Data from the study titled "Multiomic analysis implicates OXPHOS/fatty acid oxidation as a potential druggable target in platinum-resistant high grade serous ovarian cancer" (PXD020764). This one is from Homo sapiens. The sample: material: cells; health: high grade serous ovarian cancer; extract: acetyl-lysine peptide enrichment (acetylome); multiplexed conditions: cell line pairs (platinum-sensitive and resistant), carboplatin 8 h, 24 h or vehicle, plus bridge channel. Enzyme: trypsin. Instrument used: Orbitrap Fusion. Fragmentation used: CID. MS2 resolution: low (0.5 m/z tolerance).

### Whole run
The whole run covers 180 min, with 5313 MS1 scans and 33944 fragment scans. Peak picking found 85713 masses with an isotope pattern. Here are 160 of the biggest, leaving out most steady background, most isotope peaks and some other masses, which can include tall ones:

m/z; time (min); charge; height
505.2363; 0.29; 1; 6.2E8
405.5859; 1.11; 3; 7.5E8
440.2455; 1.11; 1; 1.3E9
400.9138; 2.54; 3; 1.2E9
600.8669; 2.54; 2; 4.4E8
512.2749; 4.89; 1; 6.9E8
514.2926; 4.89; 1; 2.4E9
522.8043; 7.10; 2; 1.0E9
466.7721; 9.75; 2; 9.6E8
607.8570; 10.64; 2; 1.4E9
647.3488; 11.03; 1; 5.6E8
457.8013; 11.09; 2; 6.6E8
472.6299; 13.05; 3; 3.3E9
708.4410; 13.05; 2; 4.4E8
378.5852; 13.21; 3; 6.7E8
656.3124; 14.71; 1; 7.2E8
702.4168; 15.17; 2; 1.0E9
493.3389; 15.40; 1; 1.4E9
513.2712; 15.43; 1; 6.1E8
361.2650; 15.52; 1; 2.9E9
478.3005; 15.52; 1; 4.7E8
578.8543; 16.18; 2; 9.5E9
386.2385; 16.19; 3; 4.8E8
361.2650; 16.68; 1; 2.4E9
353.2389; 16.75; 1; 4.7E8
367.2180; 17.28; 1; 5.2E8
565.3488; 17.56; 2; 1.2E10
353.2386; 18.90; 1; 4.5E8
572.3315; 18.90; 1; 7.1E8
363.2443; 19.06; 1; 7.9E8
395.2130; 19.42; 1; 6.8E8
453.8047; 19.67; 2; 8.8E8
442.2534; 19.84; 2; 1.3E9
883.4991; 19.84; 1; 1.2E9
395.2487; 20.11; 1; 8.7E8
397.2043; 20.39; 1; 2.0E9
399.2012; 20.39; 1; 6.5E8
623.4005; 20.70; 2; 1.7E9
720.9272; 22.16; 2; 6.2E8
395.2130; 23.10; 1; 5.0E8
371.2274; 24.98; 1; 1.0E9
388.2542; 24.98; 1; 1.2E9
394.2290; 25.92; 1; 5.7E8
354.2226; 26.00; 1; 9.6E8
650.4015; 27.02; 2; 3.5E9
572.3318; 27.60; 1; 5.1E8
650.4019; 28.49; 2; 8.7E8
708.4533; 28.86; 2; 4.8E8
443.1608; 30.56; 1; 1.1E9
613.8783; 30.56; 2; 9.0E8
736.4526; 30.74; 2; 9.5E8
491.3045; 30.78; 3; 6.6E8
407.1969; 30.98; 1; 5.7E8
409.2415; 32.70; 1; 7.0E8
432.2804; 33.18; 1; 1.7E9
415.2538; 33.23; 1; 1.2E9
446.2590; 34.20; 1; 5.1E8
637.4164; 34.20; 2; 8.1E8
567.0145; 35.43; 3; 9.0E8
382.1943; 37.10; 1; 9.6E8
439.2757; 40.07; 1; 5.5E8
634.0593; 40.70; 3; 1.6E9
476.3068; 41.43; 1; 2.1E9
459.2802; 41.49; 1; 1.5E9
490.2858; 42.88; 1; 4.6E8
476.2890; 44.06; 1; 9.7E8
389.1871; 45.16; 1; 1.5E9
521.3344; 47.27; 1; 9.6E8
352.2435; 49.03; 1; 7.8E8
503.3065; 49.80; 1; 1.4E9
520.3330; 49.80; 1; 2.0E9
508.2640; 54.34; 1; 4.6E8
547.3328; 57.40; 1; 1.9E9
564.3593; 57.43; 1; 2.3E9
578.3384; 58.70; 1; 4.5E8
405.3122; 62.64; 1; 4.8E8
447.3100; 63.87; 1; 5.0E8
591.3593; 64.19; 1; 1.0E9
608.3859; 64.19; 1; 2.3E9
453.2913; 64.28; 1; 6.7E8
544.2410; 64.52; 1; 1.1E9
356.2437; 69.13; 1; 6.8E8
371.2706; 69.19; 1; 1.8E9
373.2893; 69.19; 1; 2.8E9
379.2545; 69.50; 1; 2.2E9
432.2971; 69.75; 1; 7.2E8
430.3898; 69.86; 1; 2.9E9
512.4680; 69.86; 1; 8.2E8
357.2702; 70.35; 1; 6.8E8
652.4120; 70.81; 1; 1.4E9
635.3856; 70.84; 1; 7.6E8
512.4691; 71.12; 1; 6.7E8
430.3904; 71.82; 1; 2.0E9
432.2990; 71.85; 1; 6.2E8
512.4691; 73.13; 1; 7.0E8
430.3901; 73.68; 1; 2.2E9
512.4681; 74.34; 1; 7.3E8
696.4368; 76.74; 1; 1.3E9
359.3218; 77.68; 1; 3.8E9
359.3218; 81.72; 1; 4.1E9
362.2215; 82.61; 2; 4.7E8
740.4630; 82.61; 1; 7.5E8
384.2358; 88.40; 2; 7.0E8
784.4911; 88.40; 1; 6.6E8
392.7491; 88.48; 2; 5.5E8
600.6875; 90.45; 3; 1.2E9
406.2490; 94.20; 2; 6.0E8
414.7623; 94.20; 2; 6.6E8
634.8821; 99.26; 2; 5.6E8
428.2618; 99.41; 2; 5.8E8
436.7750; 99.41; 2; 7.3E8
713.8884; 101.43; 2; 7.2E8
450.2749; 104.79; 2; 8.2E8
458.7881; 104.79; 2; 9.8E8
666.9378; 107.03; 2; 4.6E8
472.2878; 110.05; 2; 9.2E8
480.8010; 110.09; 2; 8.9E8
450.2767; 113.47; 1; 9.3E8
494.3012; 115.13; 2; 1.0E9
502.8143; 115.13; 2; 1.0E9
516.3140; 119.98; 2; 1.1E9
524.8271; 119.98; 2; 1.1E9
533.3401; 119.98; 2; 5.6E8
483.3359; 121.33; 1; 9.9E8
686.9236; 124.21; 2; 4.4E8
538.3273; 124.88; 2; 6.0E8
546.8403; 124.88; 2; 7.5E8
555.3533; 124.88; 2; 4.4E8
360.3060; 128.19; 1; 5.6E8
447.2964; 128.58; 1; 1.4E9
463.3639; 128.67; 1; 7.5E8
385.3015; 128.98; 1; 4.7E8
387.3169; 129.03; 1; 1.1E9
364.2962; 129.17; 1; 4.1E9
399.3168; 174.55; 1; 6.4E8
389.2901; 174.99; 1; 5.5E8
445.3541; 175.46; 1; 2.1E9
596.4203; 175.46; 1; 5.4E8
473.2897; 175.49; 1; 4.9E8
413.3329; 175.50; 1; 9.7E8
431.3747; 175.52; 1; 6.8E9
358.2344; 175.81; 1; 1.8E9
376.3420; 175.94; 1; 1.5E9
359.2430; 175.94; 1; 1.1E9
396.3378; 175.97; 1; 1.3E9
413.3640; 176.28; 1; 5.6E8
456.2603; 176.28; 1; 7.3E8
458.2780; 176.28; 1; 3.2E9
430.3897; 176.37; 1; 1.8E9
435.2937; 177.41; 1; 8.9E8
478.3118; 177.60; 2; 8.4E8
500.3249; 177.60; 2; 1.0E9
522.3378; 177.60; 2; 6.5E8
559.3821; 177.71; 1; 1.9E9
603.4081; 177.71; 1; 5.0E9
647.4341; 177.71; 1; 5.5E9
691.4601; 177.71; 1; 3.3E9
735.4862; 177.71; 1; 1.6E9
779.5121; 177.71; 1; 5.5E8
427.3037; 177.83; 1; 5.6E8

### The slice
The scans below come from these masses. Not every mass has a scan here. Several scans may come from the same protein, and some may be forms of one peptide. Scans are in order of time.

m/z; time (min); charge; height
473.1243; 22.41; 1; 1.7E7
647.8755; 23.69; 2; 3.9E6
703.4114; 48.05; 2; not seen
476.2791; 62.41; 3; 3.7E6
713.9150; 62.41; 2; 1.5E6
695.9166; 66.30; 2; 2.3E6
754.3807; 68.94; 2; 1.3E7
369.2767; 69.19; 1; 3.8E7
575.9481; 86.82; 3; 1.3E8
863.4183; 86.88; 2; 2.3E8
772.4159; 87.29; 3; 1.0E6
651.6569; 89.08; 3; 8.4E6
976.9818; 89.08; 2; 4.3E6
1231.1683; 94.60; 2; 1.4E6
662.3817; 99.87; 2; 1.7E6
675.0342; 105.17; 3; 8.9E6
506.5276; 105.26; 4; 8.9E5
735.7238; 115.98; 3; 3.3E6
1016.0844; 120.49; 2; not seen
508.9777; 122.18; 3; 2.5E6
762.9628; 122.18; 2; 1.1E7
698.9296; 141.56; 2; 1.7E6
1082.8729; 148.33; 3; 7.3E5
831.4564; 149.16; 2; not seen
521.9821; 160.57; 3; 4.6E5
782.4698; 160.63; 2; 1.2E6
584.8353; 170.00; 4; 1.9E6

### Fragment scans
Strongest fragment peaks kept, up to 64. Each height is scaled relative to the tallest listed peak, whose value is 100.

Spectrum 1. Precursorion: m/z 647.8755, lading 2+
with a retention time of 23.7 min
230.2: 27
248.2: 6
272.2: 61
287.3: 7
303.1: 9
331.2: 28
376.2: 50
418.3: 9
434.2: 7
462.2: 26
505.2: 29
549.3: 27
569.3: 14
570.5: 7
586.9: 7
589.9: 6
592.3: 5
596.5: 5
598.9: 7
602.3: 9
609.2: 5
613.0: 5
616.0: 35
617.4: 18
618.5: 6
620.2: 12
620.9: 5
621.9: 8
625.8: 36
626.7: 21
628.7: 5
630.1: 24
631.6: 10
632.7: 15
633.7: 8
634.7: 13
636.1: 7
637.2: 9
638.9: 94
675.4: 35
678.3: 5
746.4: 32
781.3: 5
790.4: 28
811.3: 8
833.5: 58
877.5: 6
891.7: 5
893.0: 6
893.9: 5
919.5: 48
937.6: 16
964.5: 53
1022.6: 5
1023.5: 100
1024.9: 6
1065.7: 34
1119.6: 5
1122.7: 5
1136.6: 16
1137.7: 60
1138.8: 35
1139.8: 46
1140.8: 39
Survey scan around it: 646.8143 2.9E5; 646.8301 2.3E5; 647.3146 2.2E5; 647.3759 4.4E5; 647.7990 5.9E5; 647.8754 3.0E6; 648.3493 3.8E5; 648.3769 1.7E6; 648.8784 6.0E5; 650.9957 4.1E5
Interpretation: (tmt)-TMSAK(ac)EK(tmt), 0.99
Protein: High mobility group protein B1 (HMGB1, P09429) (or a close relative)
Interpreted peaks: 303.1 (a(1)), 331.2 (b(1)), 376.2 (y(1)), 434.2 (a(2)), 462.2 (b(2)), 505.2 (y(2)), 549.3 (b(3)), 592.3 (a(4)), 602.3 (b(4)-18), 620.2 (b(4)), 638.9 (prec-18^2), 675.4 (y(3)), 746.4 (y(4)), 790.4 (b(5)), 833.5 (y(5)), 919.5 (b(6)), 964.5 (y(6))

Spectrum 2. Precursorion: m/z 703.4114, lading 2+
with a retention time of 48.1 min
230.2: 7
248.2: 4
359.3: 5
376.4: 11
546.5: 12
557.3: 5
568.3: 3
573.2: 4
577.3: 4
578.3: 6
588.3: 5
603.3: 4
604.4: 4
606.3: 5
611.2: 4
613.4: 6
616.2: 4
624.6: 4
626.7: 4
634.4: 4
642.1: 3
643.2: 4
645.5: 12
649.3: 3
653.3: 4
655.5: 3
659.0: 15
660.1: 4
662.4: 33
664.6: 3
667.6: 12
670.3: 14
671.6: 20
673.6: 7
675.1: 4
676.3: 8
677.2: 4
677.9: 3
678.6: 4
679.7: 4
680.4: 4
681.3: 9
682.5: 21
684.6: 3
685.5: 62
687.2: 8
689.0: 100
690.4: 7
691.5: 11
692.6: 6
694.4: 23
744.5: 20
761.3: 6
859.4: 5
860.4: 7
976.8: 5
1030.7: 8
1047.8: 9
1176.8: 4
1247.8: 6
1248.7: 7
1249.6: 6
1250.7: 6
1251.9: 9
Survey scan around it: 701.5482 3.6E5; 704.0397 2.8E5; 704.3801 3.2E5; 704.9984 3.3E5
Interpretation: (tmt)-EGMDVVK(ac)K(tmt), 0.99
Protein: Peptidyl-prolyl cis-trans isomerase F, mitochondrial (PPIF, P30405)
Interpreted peaks: 376.4 (y(1)), 546.5 (y(2)), 634.4 (a(4)), 645.5 (y(3)), 662.4 (b(4)), 694.4 (prec-18^2), 744.5 (y(4)), 860.4 (b(6)), 1047.8 (y(7))

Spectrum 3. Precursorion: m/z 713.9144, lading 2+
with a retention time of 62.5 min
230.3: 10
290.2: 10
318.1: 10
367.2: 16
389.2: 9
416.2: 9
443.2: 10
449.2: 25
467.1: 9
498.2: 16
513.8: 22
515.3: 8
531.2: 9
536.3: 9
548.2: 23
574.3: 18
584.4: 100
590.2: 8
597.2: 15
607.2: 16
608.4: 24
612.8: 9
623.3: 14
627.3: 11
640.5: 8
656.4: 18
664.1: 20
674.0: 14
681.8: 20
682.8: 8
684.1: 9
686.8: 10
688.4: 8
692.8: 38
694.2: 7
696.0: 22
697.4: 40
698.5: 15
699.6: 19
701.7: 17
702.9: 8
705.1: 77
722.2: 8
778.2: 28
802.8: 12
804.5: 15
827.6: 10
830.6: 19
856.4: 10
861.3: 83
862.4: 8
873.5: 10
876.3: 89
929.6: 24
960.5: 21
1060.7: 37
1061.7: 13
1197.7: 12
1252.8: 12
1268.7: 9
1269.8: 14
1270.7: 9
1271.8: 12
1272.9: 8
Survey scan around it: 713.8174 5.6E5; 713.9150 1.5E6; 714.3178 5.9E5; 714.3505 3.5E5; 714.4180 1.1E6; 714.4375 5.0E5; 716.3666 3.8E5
Interpretation: (tmt)-HMVMQK(ac)LLR, 0.99
Protein: Poly(U)-binding-splicing factor PUF60 (PUF60, Q9UHX1)
Interpreted peaks: 367.2 (b(1)), 498.2 (b(2)), 597.2 (b(3)), 699.6 (y(5)), 705.1 (prec-18^2), 830.6 (y(6)), 856.4 (b(5)), 929.6 (y(7)), 1060.7 (y(8)), 1061.7 (y(8)+i), 1252.8 (b(8))

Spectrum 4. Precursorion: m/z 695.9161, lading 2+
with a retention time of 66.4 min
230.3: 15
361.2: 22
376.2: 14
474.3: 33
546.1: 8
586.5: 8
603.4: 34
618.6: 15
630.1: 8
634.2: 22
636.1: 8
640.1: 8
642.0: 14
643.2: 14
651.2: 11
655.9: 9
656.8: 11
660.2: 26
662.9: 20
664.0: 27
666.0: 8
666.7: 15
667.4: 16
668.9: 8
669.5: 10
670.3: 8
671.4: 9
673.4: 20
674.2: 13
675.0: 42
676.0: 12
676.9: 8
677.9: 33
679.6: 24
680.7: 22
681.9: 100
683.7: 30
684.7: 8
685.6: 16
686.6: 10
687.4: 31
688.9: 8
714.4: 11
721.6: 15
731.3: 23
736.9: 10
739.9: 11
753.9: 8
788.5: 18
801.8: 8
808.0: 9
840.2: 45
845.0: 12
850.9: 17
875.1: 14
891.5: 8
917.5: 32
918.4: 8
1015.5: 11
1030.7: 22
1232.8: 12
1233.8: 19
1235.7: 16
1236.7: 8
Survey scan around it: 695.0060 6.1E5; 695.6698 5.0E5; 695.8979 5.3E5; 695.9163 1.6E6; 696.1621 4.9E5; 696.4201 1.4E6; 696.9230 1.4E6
Interpretation: (tmt)-MLWQGK(ac)K(tmt), 0.99
Protein: Arginine/serine-rich coiled-coil protein 2 (RSRC2, Q7L4I2)
Interpreted peaks: 361.2 (b(1)), 376.2 (y(1)), 474.3 (b(2)), 586.5 (y(3)-17), 603.4 (y(3)), 660.2 (b(3)), 687.4 (prec-18^2), 714.4 (y(4)-17), 731.3 (y(4)), 788.5 (b(4)), 917.5 (y(5)), 918.4 (y(5)+i), 1015.5 (b(6)), 1030.7 (y(6))

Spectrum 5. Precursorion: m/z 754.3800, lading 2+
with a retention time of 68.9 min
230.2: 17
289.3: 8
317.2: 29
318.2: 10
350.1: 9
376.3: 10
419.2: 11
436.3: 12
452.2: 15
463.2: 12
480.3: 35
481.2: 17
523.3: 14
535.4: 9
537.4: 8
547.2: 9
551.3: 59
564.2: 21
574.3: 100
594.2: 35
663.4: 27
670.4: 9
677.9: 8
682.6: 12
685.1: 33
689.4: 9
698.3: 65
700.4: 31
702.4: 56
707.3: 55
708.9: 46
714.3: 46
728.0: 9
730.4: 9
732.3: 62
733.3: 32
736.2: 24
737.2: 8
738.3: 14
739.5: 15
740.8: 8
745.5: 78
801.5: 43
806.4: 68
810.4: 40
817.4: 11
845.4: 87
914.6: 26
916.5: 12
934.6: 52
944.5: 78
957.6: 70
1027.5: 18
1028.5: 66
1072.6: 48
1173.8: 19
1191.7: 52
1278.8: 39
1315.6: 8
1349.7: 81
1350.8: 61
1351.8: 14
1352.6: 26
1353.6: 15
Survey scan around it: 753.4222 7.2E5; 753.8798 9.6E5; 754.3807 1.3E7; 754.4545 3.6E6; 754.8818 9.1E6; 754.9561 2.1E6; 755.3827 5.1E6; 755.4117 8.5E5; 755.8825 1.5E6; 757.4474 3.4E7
Interpretation: (tmt)-SYAFFVQTC(cam)R, 0.99
Protein: High mobility group protein B1 (HMGB1, P09429) (or a close relative)
Interpreted peaks: 289.3 (a(1)), 317.2 (b(1)), 419.2 (y(3)-17), 436.3 (y(3)), 452.2 (a(2)), 463.2 (b(2)-17), 480.3 (b(2)), 523.3 (a(3)), 547.2 (y(4)-17), 551.3 (b(3)), 564.2 (y(4)), 663.4 (y(5)), 670.4 (a(4)), 698.3 (b(4)), 745.5 (prec-18^2), 810.4 (y(6)), 845.4 (b(5)), 916.5 (a(6)), 944.5 (b(6)), 957.6 (y(7)), 1028.5 (y(8)), 1072.6 (b(7)), 1191.7 (y(9)), 1315.6 (b(9)-18)

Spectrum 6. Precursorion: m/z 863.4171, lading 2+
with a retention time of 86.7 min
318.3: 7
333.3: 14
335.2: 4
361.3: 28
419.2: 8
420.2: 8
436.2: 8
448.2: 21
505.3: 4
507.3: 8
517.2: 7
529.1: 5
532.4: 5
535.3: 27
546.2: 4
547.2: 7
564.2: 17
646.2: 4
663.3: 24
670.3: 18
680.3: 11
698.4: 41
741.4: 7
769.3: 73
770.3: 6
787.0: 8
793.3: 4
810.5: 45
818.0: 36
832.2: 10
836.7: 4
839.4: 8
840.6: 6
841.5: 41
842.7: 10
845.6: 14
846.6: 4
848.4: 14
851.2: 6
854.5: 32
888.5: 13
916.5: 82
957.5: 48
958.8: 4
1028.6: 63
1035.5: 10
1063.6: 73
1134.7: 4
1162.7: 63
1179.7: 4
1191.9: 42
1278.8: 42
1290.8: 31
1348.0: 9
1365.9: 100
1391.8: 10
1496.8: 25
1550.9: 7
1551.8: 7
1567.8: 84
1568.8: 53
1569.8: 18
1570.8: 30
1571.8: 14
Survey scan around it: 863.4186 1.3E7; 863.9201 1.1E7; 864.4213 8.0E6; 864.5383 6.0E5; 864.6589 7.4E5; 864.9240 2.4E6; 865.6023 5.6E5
Compared with scan 5, this peptide measures about 218.07 Da heavier. Shared peaks include that scan's y(3), y(4), y(5), y(6), y(7), y(8) and y(9). Shifted by that mass: that scan's b(1) to 535.3 (b(3) here), b(2) to 698.4 (b(4) here), b(3) to 769.3 (b(5) here), b(4) to 916.5 (b(6) here), b(5) to 1063.6 (b(7) here).
Interpretation: (tmt)-MSSYAFFVQTC(cam)R, 0.99
Protein: High mobility group protein B1 (HMGB1, P09429) (or a close relative)
Interpreted peaks: 318.3 (y(2)-17), 333.3 (a(1)), 335.2 (y(2)), 361.3 (b(1)), 419.2 (y(3)-17), 436.2 (y(3)), 448.2 (b(2)), 507.3 (a(3)), 517.2 (b(3)-18), 535.3 (b(3)), 546.2 (y(4)-18), 547.2 (y(4)-17), 564.2 (y(4)), 646.2 (y(5)-17), 663.3 (y(5)), 670.3 (a(4)), 680.3 (b(4)-18), 698.4 (b(4)), 741.4 (a(5)), 769.3 (b(5)), 770.3 (b(5)+i), 793.3 (y(6)-17), 810.5 (y(6)), 854.5 (prec-18^2), 888.5 (a(6)), 916.5 (b(6)), 957.5 (y(7)), 1028.6 (y(8)), 1035.5 (a(7)), 1063.6 (b(7)), 1134.7 (a(8)), 1162.7 (b(8)), 1191.9 (y(9)), 1278.8 (y(10)), 1290.8 (b(9)), 1365.9 (y(11)), 1391.8 (b(10)), 1551.8 (b(11))

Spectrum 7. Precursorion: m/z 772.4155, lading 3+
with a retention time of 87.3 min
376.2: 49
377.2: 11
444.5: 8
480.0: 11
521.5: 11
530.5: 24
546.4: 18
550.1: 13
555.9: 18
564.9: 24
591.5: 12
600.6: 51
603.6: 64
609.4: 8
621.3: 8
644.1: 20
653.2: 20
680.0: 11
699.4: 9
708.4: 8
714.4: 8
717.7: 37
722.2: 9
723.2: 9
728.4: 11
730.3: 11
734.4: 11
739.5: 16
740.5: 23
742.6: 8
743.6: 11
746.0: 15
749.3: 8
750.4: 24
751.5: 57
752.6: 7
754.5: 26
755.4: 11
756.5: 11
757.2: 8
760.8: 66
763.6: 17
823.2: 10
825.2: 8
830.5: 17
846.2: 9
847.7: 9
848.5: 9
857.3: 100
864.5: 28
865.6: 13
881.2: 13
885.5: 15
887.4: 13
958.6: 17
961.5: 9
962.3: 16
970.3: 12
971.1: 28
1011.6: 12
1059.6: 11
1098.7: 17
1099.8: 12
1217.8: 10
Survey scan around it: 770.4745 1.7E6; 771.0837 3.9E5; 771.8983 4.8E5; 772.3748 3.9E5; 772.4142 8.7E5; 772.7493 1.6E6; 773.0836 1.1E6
Interpretation: (tmt)-TDPSSLGATSASFNFGK(ac)K(tmt), 0.99
Protein: Nuclear pore complex protein Nup50 (NUP50, Q9UKX7)
Interpreted peaks: 376.2 (y(1)), 377.2 (y(1)+i), 444.5 (b(7)^2), 521.5 (b(9)-18^2), 530.5 (b(9)^2), 546.4 (y(2)), 550.1 (y(7)^2), 600.6 (b(11)-18^2), 603.6 (y(3)), 609.4 (b(11)^2), 644.1 (b(12)-18^2), 653.2 (b(12)^2), 699.4 (b(5)-18), 717.7 (b(13)-18^2 or b(5)), 743.6 (y(12)^2), 750.4 (y(4)), 830.5 (b(6)), 857.3 (b(15)^2), 864.5 (y(5)), 865.6 (y(5)+i), 885.5 (b(16)^2), 887.4 (b(7) or y(15)^2), 958.6 (b(8)), 1011.6 (y(6)), 1059.6 (b(9)), 1098.7 (y(7)), 1099.8 (y(7)+i), 1217.8 (b(11))

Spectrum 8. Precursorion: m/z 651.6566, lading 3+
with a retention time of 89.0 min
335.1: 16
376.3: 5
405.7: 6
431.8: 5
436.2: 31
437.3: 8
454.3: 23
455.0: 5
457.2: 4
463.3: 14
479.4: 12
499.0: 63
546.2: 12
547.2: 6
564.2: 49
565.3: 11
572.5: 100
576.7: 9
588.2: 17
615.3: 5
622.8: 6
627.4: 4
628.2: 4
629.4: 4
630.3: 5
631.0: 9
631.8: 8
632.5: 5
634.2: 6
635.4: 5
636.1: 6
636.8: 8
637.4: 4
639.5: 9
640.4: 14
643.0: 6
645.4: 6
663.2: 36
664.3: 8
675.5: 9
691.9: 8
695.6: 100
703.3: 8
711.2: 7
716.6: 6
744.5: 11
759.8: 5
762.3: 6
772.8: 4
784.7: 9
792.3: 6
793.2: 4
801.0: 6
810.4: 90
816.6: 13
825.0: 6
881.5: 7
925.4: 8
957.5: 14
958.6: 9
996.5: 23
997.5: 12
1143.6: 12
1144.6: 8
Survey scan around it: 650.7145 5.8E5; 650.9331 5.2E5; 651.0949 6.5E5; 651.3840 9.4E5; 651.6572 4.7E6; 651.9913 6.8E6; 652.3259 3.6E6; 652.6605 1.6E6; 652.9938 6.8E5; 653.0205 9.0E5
Relative to scan 6, this peptide measures about 227.13 Da heavier. Recurring here: scan 6's y(2), y(3), y(4), y(5), y(6) and y(7). Moved by the same mass: that scan's b(2) to 675.5 (b(4) here), b(3) to 762.3 (b(5) here), b(4) to 925.4 (b(6) here), b(5) to 996.5 (b(7) here), b(6) to 1143.6 (b(8) here).
Interpretation: (tmt)-GK(ac)MSSYAFFVQTC(cam)R, 0.99
Protein: High mobility group protein B1 (HMGB1, P09429) (or a close relative)
Interpreted peaks: 335.1 (y(2)), 405.7 (y(6)^2), 436.2 (y(3)), 437.3 (y(3)+i), 457.2 (b(2)), 463.3 (b(6)^2), 479.4 (y(7)^2), 499.0 (b(7)^2), 546.2 (y(4)-18), 564.2 (y(4)), 565.3 (y(4)+i), 572.5 (b(8)^2), 588.2 (b(3) or y(9)-17^2), 631.0 (y(10)-18^2), 663.2 (y(5)), 664.3 (y(5)+i), 675.5 (b(4)), 695.6 (b(10)^2), 762.3 (b(5)), 792.3 (y(6)-18), 810.4 (y(6)), 925.4 (b(6)), 957.5 (y(7)), 958.6 (y(7)+i), 996.5 (b(7)), 997.5 (b(7)+i), 1143.6 (b(8)), 1144.6 (b(8)+i)

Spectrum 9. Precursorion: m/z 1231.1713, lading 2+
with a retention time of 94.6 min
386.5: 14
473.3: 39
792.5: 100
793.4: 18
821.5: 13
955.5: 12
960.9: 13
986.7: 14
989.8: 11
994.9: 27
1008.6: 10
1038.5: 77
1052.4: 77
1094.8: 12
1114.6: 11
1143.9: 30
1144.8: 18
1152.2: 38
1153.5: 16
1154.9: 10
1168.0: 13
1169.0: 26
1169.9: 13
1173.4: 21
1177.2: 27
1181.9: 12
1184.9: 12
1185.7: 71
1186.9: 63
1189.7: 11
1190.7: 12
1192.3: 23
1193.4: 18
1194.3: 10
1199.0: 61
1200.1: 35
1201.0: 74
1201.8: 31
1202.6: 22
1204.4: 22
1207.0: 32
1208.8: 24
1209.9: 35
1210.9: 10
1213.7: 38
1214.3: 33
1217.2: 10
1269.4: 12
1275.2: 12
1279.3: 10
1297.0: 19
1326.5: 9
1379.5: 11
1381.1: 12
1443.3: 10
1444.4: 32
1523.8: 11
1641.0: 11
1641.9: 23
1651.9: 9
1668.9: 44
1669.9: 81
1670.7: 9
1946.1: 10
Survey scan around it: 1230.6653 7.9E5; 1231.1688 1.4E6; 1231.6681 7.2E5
Interpretation: unidentified

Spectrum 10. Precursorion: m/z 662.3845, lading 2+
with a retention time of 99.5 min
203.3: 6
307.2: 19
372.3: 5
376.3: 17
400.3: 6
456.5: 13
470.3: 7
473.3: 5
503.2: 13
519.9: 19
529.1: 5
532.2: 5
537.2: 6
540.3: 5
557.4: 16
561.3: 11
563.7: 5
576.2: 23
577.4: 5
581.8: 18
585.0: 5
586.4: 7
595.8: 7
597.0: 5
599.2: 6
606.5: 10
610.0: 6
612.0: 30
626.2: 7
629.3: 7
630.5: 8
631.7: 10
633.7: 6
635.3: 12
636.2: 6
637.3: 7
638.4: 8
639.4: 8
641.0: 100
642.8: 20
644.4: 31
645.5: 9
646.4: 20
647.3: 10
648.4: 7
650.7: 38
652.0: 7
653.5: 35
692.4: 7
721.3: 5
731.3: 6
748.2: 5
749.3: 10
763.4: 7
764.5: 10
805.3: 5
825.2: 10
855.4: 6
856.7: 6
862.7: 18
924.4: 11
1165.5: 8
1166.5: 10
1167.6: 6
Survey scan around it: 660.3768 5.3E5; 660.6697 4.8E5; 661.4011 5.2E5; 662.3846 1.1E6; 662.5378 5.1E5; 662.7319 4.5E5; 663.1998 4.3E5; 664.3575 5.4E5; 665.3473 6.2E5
Interpretation: (tmt)-GIVSYLWTR, 0.90
Protein: Dyslexia-associated protein KIAA0319-like protein (KIAA0319L, Q8IZA0)
Interpreted peaks: 372.3 (a(2)), 400.3 (b(2)), 586.4 (b(4)), 653.5 (prec-18^2), 731.3 (b(5)-18), 749.3 (b(5)), 825.2 (y(6)), 862.7 (b(6)), 924.4 (y(7))

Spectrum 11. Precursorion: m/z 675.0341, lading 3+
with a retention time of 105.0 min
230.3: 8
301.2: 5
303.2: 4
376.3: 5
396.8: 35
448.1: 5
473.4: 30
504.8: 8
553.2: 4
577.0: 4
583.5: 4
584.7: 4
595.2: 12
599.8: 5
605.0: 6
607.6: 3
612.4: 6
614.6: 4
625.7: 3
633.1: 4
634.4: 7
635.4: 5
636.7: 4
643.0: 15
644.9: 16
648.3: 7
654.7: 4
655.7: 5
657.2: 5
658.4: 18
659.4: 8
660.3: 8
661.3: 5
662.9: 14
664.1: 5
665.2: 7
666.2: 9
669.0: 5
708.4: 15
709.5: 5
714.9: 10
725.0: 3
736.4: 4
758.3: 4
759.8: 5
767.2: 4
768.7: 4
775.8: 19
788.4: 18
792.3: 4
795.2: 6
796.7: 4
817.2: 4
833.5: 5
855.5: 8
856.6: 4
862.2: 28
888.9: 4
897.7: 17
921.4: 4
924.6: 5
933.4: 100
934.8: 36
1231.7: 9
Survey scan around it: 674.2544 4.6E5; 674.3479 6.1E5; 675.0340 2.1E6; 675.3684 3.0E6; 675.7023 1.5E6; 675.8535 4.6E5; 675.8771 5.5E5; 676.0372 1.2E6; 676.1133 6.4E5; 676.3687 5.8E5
Interpretation: (tmt)-AFFLFC(cam)SEYRPK(tmt), 0.99
Protein: High mobility group protein B1 (HMGB1, P09429) (or a close relative)
Interpreted peaks: 301.2 (b(1)), 376.3 (y(1)), 396.8 (y(4)^2), 448.1 (b(2)), 473.4 (y(2)), 504.8 (y(6)^2), 595.2 (b(3)), 612.4 (y(3)-17), 658.4 (y(8)^2), 708.4 (b(4)), 709.5 (b(4)+i), 714.9 (y(9)^2), 775.8 (b(10)^2), 788.4 (y(10)^2), 855.5 (b(5)), 856.6 (b(5)+i), 862.2 (y(11)^2), 921.4 (y(5)), 1231.7 (b(8))

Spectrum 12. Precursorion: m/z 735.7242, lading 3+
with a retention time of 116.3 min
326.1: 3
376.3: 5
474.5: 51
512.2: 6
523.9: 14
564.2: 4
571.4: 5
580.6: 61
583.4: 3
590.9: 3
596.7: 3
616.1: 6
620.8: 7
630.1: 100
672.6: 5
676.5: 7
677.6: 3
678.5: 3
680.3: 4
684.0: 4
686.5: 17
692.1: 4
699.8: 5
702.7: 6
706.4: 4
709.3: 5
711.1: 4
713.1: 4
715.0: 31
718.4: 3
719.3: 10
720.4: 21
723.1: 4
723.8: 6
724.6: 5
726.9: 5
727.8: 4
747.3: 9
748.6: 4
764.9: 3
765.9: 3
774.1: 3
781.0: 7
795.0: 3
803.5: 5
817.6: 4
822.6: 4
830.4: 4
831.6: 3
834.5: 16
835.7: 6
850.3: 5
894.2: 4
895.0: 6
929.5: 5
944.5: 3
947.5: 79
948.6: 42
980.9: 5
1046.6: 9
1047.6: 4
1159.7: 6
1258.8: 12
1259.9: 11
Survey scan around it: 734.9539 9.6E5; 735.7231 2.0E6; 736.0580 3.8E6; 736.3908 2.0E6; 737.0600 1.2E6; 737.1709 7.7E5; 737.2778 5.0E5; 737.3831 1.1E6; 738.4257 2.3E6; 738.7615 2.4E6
Interpretation: (tmt)-LYK(ac)ASPDLVPMGEWTAR, 0.99
Protein: AP-2 complex subunit alpha-1 (AP2A1, O95782)
Interpreted peaks: 474.5 (y(8)^2), 523.9 (y(9)^2 or b(7)^2), 580.6 (b(8)^2 or y(10)^2), 630.1 (b(9)^2), 676.5 (b(3)), 677.6 (b(3)+i), 686.5 (y(12)^2), 719.3 (y(6)), 747.3 (b(4)), 834.5 (b(5)), 947.5 (y(8)), 948.6 (y(8)+i), 1046.6 (y(9) or b(7)), 1159.7 (b(8)), 1258.8 (b(9)), 1259.9 (b(9)+i)

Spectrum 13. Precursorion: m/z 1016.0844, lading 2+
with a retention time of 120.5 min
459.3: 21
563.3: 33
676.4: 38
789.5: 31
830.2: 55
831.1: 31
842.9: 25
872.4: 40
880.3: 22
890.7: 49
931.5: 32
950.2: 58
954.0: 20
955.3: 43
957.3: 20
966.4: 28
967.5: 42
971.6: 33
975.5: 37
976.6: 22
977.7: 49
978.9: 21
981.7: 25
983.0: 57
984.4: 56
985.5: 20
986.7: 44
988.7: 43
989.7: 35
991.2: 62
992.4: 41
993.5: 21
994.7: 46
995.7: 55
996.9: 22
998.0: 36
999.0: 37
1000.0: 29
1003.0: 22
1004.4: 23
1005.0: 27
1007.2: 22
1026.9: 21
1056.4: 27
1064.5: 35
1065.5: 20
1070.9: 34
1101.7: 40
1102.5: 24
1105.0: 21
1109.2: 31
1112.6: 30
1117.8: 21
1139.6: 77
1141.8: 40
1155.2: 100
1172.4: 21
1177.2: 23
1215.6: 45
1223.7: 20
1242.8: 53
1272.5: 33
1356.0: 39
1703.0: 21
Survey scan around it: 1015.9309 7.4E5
Interpretation: (tmt)-VYAILTHGIFSGPAISR, 0.90
Protein: Ribose-phosphate pyrophosphokinase 1 (PRPS1, P60891) (or a close relative)
Interpreted peaks: 890.7 (b(6)), 1007.2 (prec-18^2), 1141.8 (y(11)), 1242.8 (y(12)), 1356.0 (y(13)), 1703.0 (y(16))

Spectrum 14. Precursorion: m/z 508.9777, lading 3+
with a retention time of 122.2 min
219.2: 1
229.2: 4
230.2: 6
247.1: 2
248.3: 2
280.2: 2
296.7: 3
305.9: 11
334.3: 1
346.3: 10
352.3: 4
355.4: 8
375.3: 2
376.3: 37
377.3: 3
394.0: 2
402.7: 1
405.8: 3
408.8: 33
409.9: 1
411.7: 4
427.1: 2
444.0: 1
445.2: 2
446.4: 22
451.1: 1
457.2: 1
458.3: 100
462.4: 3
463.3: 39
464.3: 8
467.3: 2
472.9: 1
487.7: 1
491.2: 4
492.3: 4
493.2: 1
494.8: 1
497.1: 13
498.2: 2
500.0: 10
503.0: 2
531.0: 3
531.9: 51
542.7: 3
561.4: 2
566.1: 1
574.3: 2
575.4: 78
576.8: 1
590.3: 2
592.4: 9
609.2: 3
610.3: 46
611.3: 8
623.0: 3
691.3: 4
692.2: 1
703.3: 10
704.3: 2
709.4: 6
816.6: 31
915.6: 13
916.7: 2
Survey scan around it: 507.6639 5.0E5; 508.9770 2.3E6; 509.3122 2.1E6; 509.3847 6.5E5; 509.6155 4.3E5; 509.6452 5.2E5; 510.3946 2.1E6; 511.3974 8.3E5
Interpretation: (tmt)-MAK(ac)TLVFSK(tmt), 0.99
Protein: Long-chain-fatty-acid--CoA ligase ACSBG2 (ACSBG2, Q5FVE4)
Interpreted peaks: 305.9 (y(3)^2), 346.3 (y(4)-18^2), 352.3 (b(4)^2), 355.4 (y(4)^2), 376.3 (y(1)), 377.3 (y(1)+i), 408.8 (b(5)^2), 411.7 (y(5)^2), 446.4 (y(2)-17), 458.3 (b(6)^2), 462.4 (y(6)^2), 463.3 (y(2)), 464.3 (y(2)+i), 531.9 (b(7)^2), 575.4 (b(8)^2), 592.4 (y(3)-18), 610.3 (y(3)), 611.3 (y(3)+i), 703.3 (b(4)), 704.3 (b(4)+i), 709.4 (y(4)), 816.6 (b(5)), 915.6 (b(6)), 916.7 (b(6)+i)

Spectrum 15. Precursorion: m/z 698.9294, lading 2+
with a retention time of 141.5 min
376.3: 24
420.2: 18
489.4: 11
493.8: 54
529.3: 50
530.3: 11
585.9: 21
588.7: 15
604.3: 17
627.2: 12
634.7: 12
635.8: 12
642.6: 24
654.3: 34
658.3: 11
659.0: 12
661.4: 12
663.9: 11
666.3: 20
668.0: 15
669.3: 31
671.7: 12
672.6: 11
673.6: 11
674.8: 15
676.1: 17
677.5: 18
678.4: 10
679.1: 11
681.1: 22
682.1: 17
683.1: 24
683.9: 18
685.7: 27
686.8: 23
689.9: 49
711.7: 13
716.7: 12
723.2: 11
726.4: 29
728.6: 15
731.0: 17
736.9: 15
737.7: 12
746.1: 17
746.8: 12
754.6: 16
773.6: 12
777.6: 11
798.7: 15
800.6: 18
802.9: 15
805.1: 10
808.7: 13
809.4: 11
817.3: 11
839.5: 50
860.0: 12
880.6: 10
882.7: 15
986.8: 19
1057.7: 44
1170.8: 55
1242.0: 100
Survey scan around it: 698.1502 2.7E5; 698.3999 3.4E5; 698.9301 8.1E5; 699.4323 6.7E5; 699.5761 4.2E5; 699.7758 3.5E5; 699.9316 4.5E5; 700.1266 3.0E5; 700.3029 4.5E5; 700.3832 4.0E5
Interpretation: (tmt)-GLVGIGLFALAH, 0.99
Protein: ER membrane protein complex subunit 5 (MMGT1, Q8N4V1)
Interpreted peaks: 669.3 (b(5)), 689.9 (prec-18^2), 726.4 (b(6)), 728.6 (y(7)), 839.5 (b(7)), 986.8 (b(8)), 1057.7 (b(9)), 1170.8 (b(10)), 1242.0 (b(11))

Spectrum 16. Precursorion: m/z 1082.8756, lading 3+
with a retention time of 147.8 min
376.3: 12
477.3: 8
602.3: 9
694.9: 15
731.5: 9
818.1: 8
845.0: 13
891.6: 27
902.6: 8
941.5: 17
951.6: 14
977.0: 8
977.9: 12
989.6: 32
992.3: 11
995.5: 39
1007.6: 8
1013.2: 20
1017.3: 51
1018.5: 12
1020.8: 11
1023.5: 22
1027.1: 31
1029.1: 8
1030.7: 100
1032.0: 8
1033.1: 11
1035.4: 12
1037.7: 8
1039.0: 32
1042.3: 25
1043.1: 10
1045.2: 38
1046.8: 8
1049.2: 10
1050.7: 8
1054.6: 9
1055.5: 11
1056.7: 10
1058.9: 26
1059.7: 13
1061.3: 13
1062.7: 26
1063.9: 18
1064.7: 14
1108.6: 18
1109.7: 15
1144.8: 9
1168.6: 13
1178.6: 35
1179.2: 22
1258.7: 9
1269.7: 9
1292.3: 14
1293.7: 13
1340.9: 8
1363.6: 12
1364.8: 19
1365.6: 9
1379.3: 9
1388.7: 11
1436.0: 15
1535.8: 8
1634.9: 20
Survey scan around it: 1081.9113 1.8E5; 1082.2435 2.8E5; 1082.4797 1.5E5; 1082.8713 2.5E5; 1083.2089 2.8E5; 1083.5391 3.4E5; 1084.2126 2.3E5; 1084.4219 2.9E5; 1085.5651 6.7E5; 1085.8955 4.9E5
Interpretation: (tmt)-EEILENWNMFVGSQATNYGEDLTK(tmt), 0.90
Protein: Reticulocalbin-1 (RCN1, Q15293)
Interpreted peaks: 376.3 (y(1)), 477.3 (y(2)), 818.1 (b(11)^2), 891.6 (y(6)), 989.6 (b(15)^2), 995.5 (y(16)^2), 1054.6 (y(7)), 1168.6 (y(8)), 1178.6 (b(18)^2), 1269.7 (y(9)), 1340.9 (y(10)), 1388.7 (b(9)), 1535.8 (b(10)), 1634.9 (b(11))

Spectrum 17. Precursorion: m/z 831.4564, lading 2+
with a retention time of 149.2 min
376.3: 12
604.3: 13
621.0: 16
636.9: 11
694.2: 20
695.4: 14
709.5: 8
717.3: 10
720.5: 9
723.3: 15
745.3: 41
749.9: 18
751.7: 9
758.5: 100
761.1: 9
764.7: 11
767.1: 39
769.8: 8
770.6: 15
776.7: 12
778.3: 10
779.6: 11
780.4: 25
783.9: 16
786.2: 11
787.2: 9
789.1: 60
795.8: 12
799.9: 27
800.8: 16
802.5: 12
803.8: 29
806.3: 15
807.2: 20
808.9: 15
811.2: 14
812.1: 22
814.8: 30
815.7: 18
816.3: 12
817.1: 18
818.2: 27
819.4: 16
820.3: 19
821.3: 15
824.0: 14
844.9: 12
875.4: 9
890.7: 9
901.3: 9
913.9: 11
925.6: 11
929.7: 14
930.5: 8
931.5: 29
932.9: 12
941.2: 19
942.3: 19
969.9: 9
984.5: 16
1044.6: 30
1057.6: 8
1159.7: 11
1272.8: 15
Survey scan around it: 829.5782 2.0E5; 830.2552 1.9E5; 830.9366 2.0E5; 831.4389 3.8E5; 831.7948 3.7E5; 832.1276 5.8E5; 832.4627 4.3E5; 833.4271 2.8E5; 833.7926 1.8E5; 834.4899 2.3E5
Interpretation: no peptide assigned

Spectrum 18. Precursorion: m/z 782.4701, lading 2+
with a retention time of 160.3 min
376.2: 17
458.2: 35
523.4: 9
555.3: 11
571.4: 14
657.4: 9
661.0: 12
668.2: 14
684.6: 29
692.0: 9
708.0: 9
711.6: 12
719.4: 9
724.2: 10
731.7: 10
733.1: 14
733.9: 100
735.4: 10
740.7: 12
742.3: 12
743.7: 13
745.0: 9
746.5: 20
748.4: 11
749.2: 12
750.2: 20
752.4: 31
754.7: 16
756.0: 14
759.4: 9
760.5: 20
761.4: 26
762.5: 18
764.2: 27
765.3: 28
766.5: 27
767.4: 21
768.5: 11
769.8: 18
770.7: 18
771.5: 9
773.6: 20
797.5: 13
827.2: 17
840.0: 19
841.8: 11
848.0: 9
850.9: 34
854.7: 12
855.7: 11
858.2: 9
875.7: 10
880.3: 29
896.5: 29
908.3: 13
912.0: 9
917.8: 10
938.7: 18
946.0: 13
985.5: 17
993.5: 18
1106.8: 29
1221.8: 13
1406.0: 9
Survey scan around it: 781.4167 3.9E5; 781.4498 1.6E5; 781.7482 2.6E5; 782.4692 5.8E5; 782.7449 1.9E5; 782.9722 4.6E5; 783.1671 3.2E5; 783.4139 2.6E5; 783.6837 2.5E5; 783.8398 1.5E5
Interpretation: (tmt)-LDLLITYLNTR, 0.99
Protein: Caspase-8 (CASP8, Q14790)
Interpreted peaks: 458.2 (b(2)), 571.4 (b(3)), 684.6 (b(4)), 773.6 (prec-18^2), 797.5 (b(5)), 880.3 (y(7)), 993.5 (y(8)), 1106.8 (y(9)), 1221.8 (y(10))

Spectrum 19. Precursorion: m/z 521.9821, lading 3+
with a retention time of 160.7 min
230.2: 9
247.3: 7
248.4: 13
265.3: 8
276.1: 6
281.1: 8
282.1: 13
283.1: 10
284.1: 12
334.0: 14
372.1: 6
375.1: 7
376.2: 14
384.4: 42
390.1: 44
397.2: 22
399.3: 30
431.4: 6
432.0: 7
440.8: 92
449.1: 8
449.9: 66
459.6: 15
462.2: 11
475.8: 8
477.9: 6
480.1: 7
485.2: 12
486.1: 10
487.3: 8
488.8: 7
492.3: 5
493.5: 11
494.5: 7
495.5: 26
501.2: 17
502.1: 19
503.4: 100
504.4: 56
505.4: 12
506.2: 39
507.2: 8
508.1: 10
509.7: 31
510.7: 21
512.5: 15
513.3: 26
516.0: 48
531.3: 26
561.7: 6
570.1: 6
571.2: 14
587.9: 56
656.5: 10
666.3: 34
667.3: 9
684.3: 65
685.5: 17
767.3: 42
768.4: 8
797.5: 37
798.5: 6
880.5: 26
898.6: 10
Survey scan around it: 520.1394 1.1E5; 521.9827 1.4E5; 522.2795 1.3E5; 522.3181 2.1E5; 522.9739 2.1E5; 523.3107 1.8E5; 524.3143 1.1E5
The same neutral mass as scan 18, at another charge and at about the same time. Shared peaks include that scan's b(3), b(4) and b(5).
Interpretation: (tmt)-LDLLITYLNTR, 0.99
Protein: Caspase-8 (CASP8, Q14790)
Interpreted peaks: 276.1 (y(2)), 372.1 (y(3)-18), 375.1 (y(6)-18^2), 384.4 (y(6)^2), 390.1 (y(3)), 399.3 (b(5)^2), 440.8 (y(7)^2), 449.9 (b(6)^2), 485.2 (y(4)-18), 503.4 (y(4)), 516.0 (prec-18^3), 531.3 (b(7)^2), 571.2 (b(3)), 587.9 (b(8)^2), 666.3 (y(5)), 667.3 (y(5)+i), 684.3 (b(4)), 685.5 (b(4)+i), 767.3 (y(6)), 768.4 (y(6)+i), 797.5 (b(5)), 798.5 (b(5)+i), 880.5 (b(6)-18 or y(7)), 898.6 (b(6))

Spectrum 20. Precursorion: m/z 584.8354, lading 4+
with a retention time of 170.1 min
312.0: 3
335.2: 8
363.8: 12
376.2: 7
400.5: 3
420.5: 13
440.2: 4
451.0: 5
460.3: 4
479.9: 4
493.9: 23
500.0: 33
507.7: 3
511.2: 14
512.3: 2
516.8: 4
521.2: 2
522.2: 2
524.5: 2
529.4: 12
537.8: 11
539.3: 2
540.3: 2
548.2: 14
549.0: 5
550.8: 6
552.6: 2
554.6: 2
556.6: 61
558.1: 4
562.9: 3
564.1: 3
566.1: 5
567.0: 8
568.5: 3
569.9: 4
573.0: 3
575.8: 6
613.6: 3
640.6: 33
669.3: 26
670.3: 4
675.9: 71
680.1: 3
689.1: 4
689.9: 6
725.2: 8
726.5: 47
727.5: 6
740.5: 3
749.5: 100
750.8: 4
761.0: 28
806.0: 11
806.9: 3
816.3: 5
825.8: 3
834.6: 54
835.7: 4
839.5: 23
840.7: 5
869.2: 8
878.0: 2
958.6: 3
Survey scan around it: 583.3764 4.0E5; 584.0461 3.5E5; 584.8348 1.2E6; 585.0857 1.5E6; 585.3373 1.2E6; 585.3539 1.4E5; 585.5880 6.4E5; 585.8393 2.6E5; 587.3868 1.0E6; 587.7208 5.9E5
Interpretation: (tmt)-GLVGIGLFALAHAAFSAAQHR, 0.99
Protein: ER membrane protein complex subunit 5 (MMGT1, Q8N4V1)
Interpreted peaks: 312.0 (y(2)), 363.8 (b(6)^2), 420.5 (b(7)^2), 440.2 (y(3)), 493.9 (b(8)^2 or y(14)-18^3), 500.0 (y(14)^3), 511.2 (y(4)), 512.3 (y(4)+i), 529.4 (b(9)^2), 537.8 (y(15)^3), 548.2 (y(10)^2), 640.6 (y(12)^2), 669.3 (y(6) or b(5)), 675.9 (y(13)^2), 689.9 (b(12)^2), 725.2 (b(13)^2), 726.5 (b(6)), 727.5 (b(6)+i), 749.5 (y(14)^2), 761.0 (b(14)^2), 806.0 (y(15)^2), 816.3 (y(7)), 834.6 (y(16)^2 or b(15)^2), 839.5 (b(7)), 869.2 (b(16)-18^2 or y(8)-18), 878.0 (b(16)^2)

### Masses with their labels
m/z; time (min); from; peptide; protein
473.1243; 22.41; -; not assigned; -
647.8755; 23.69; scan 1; (tmt)-TMSAK(ac)EK(tmt); HMGB1 (or a close relative)
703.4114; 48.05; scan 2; (tmt)-EGMDVVK(ac)K(tmt); PPIF
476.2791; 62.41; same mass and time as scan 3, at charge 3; (tmt)-HMVMQK(ac)LLR; PUF60
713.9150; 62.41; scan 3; (tmt)-HMVMQK(ac)LLR; PUF60
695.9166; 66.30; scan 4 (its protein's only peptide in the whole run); (tmt)-MLWQGK(ac)K(tmt); RSRC2 (rests on one peptide)
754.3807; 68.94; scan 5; (tmt)-SYAFFVQTC(cam)R; HMGB1 (or a close relative)
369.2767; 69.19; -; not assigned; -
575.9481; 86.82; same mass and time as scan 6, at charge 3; (tmt)-MSSYAFFVQTC(cam)R; HMGB1 (or a close relative)
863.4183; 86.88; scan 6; (tmt)-MSSYAFFVQTC(cam)R; HMGB1 (or a close relative)
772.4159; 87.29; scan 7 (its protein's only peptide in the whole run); (tmt)-TDPSSLGATSASFNFGK(ac)K(tmt); NUP50 (rests on one peptide)
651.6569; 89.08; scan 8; (tmt)-GK(ac)MSSYAFFVQTC(cam)R; HMGB1 (or a close relative)
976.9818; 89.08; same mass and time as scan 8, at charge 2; (tmt)-GK(ac)MSSYAFFVQTC(cam)R; HMGB1 (or a close relative)
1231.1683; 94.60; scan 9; not assigned; -
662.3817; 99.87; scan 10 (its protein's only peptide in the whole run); (tmt)-GIVSYLWTR; KIAA0319L (rests on one peptide)
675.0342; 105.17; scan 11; (tmt)-AFFLFC(cam)SEYRPK(tmt); HMGB1 (or a close relative)
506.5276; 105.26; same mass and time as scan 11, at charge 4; (tmt)-AFFLFC(cam)SEYRPK(tmt); HMGB1 (or a close relative)
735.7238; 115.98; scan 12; (tmt)-LYK(ac)ASPDLVPMGEWTAR; AP2A1
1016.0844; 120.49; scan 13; (tmt)-VYAILTHGIFSGPAISR; PRPS1 (or a close relative)
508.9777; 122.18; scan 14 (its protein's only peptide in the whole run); (tmt)-MAK(ac)TLVFSK(tmt); ACSBG2 (rests on one peptide)
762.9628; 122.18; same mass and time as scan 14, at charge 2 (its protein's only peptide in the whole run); (tmt)-MAK(ac)TLVFSK(tmt); ACSBG2 (rests on one peptide)
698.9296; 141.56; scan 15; (tmt)-GLVGIGLFALAH; MMGT1
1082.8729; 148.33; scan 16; (tmt)-EEILENWNMFVGSQATNYGEDLTK(tmt); RCN1
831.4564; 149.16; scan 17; not assigned; -
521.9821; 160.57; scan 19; (tmt)-LDLLITYLNTR; CASP8
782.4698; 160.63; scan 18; (tmt)-LDLLITYLNTR; CASP8
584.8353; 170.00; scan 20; (tmt)-GLVGIGLFALAHAAFSAAQHR; MMGT1

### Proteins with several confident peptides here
- Scans 1, 5, 6, 8 and 11: 5 peptides of High mobility group protein B1 (HMGB1, P09429). These scans cover residues 11-24, 51-57 and 101-112 of its 215 residues. Each could also come from a close relative.
- Scans 15 and 20: 2 peptides of ER membrane protein complex subunit 5 (MMGT1, Q8N4V1). These scans cover residues 8-28 of its 131 residues.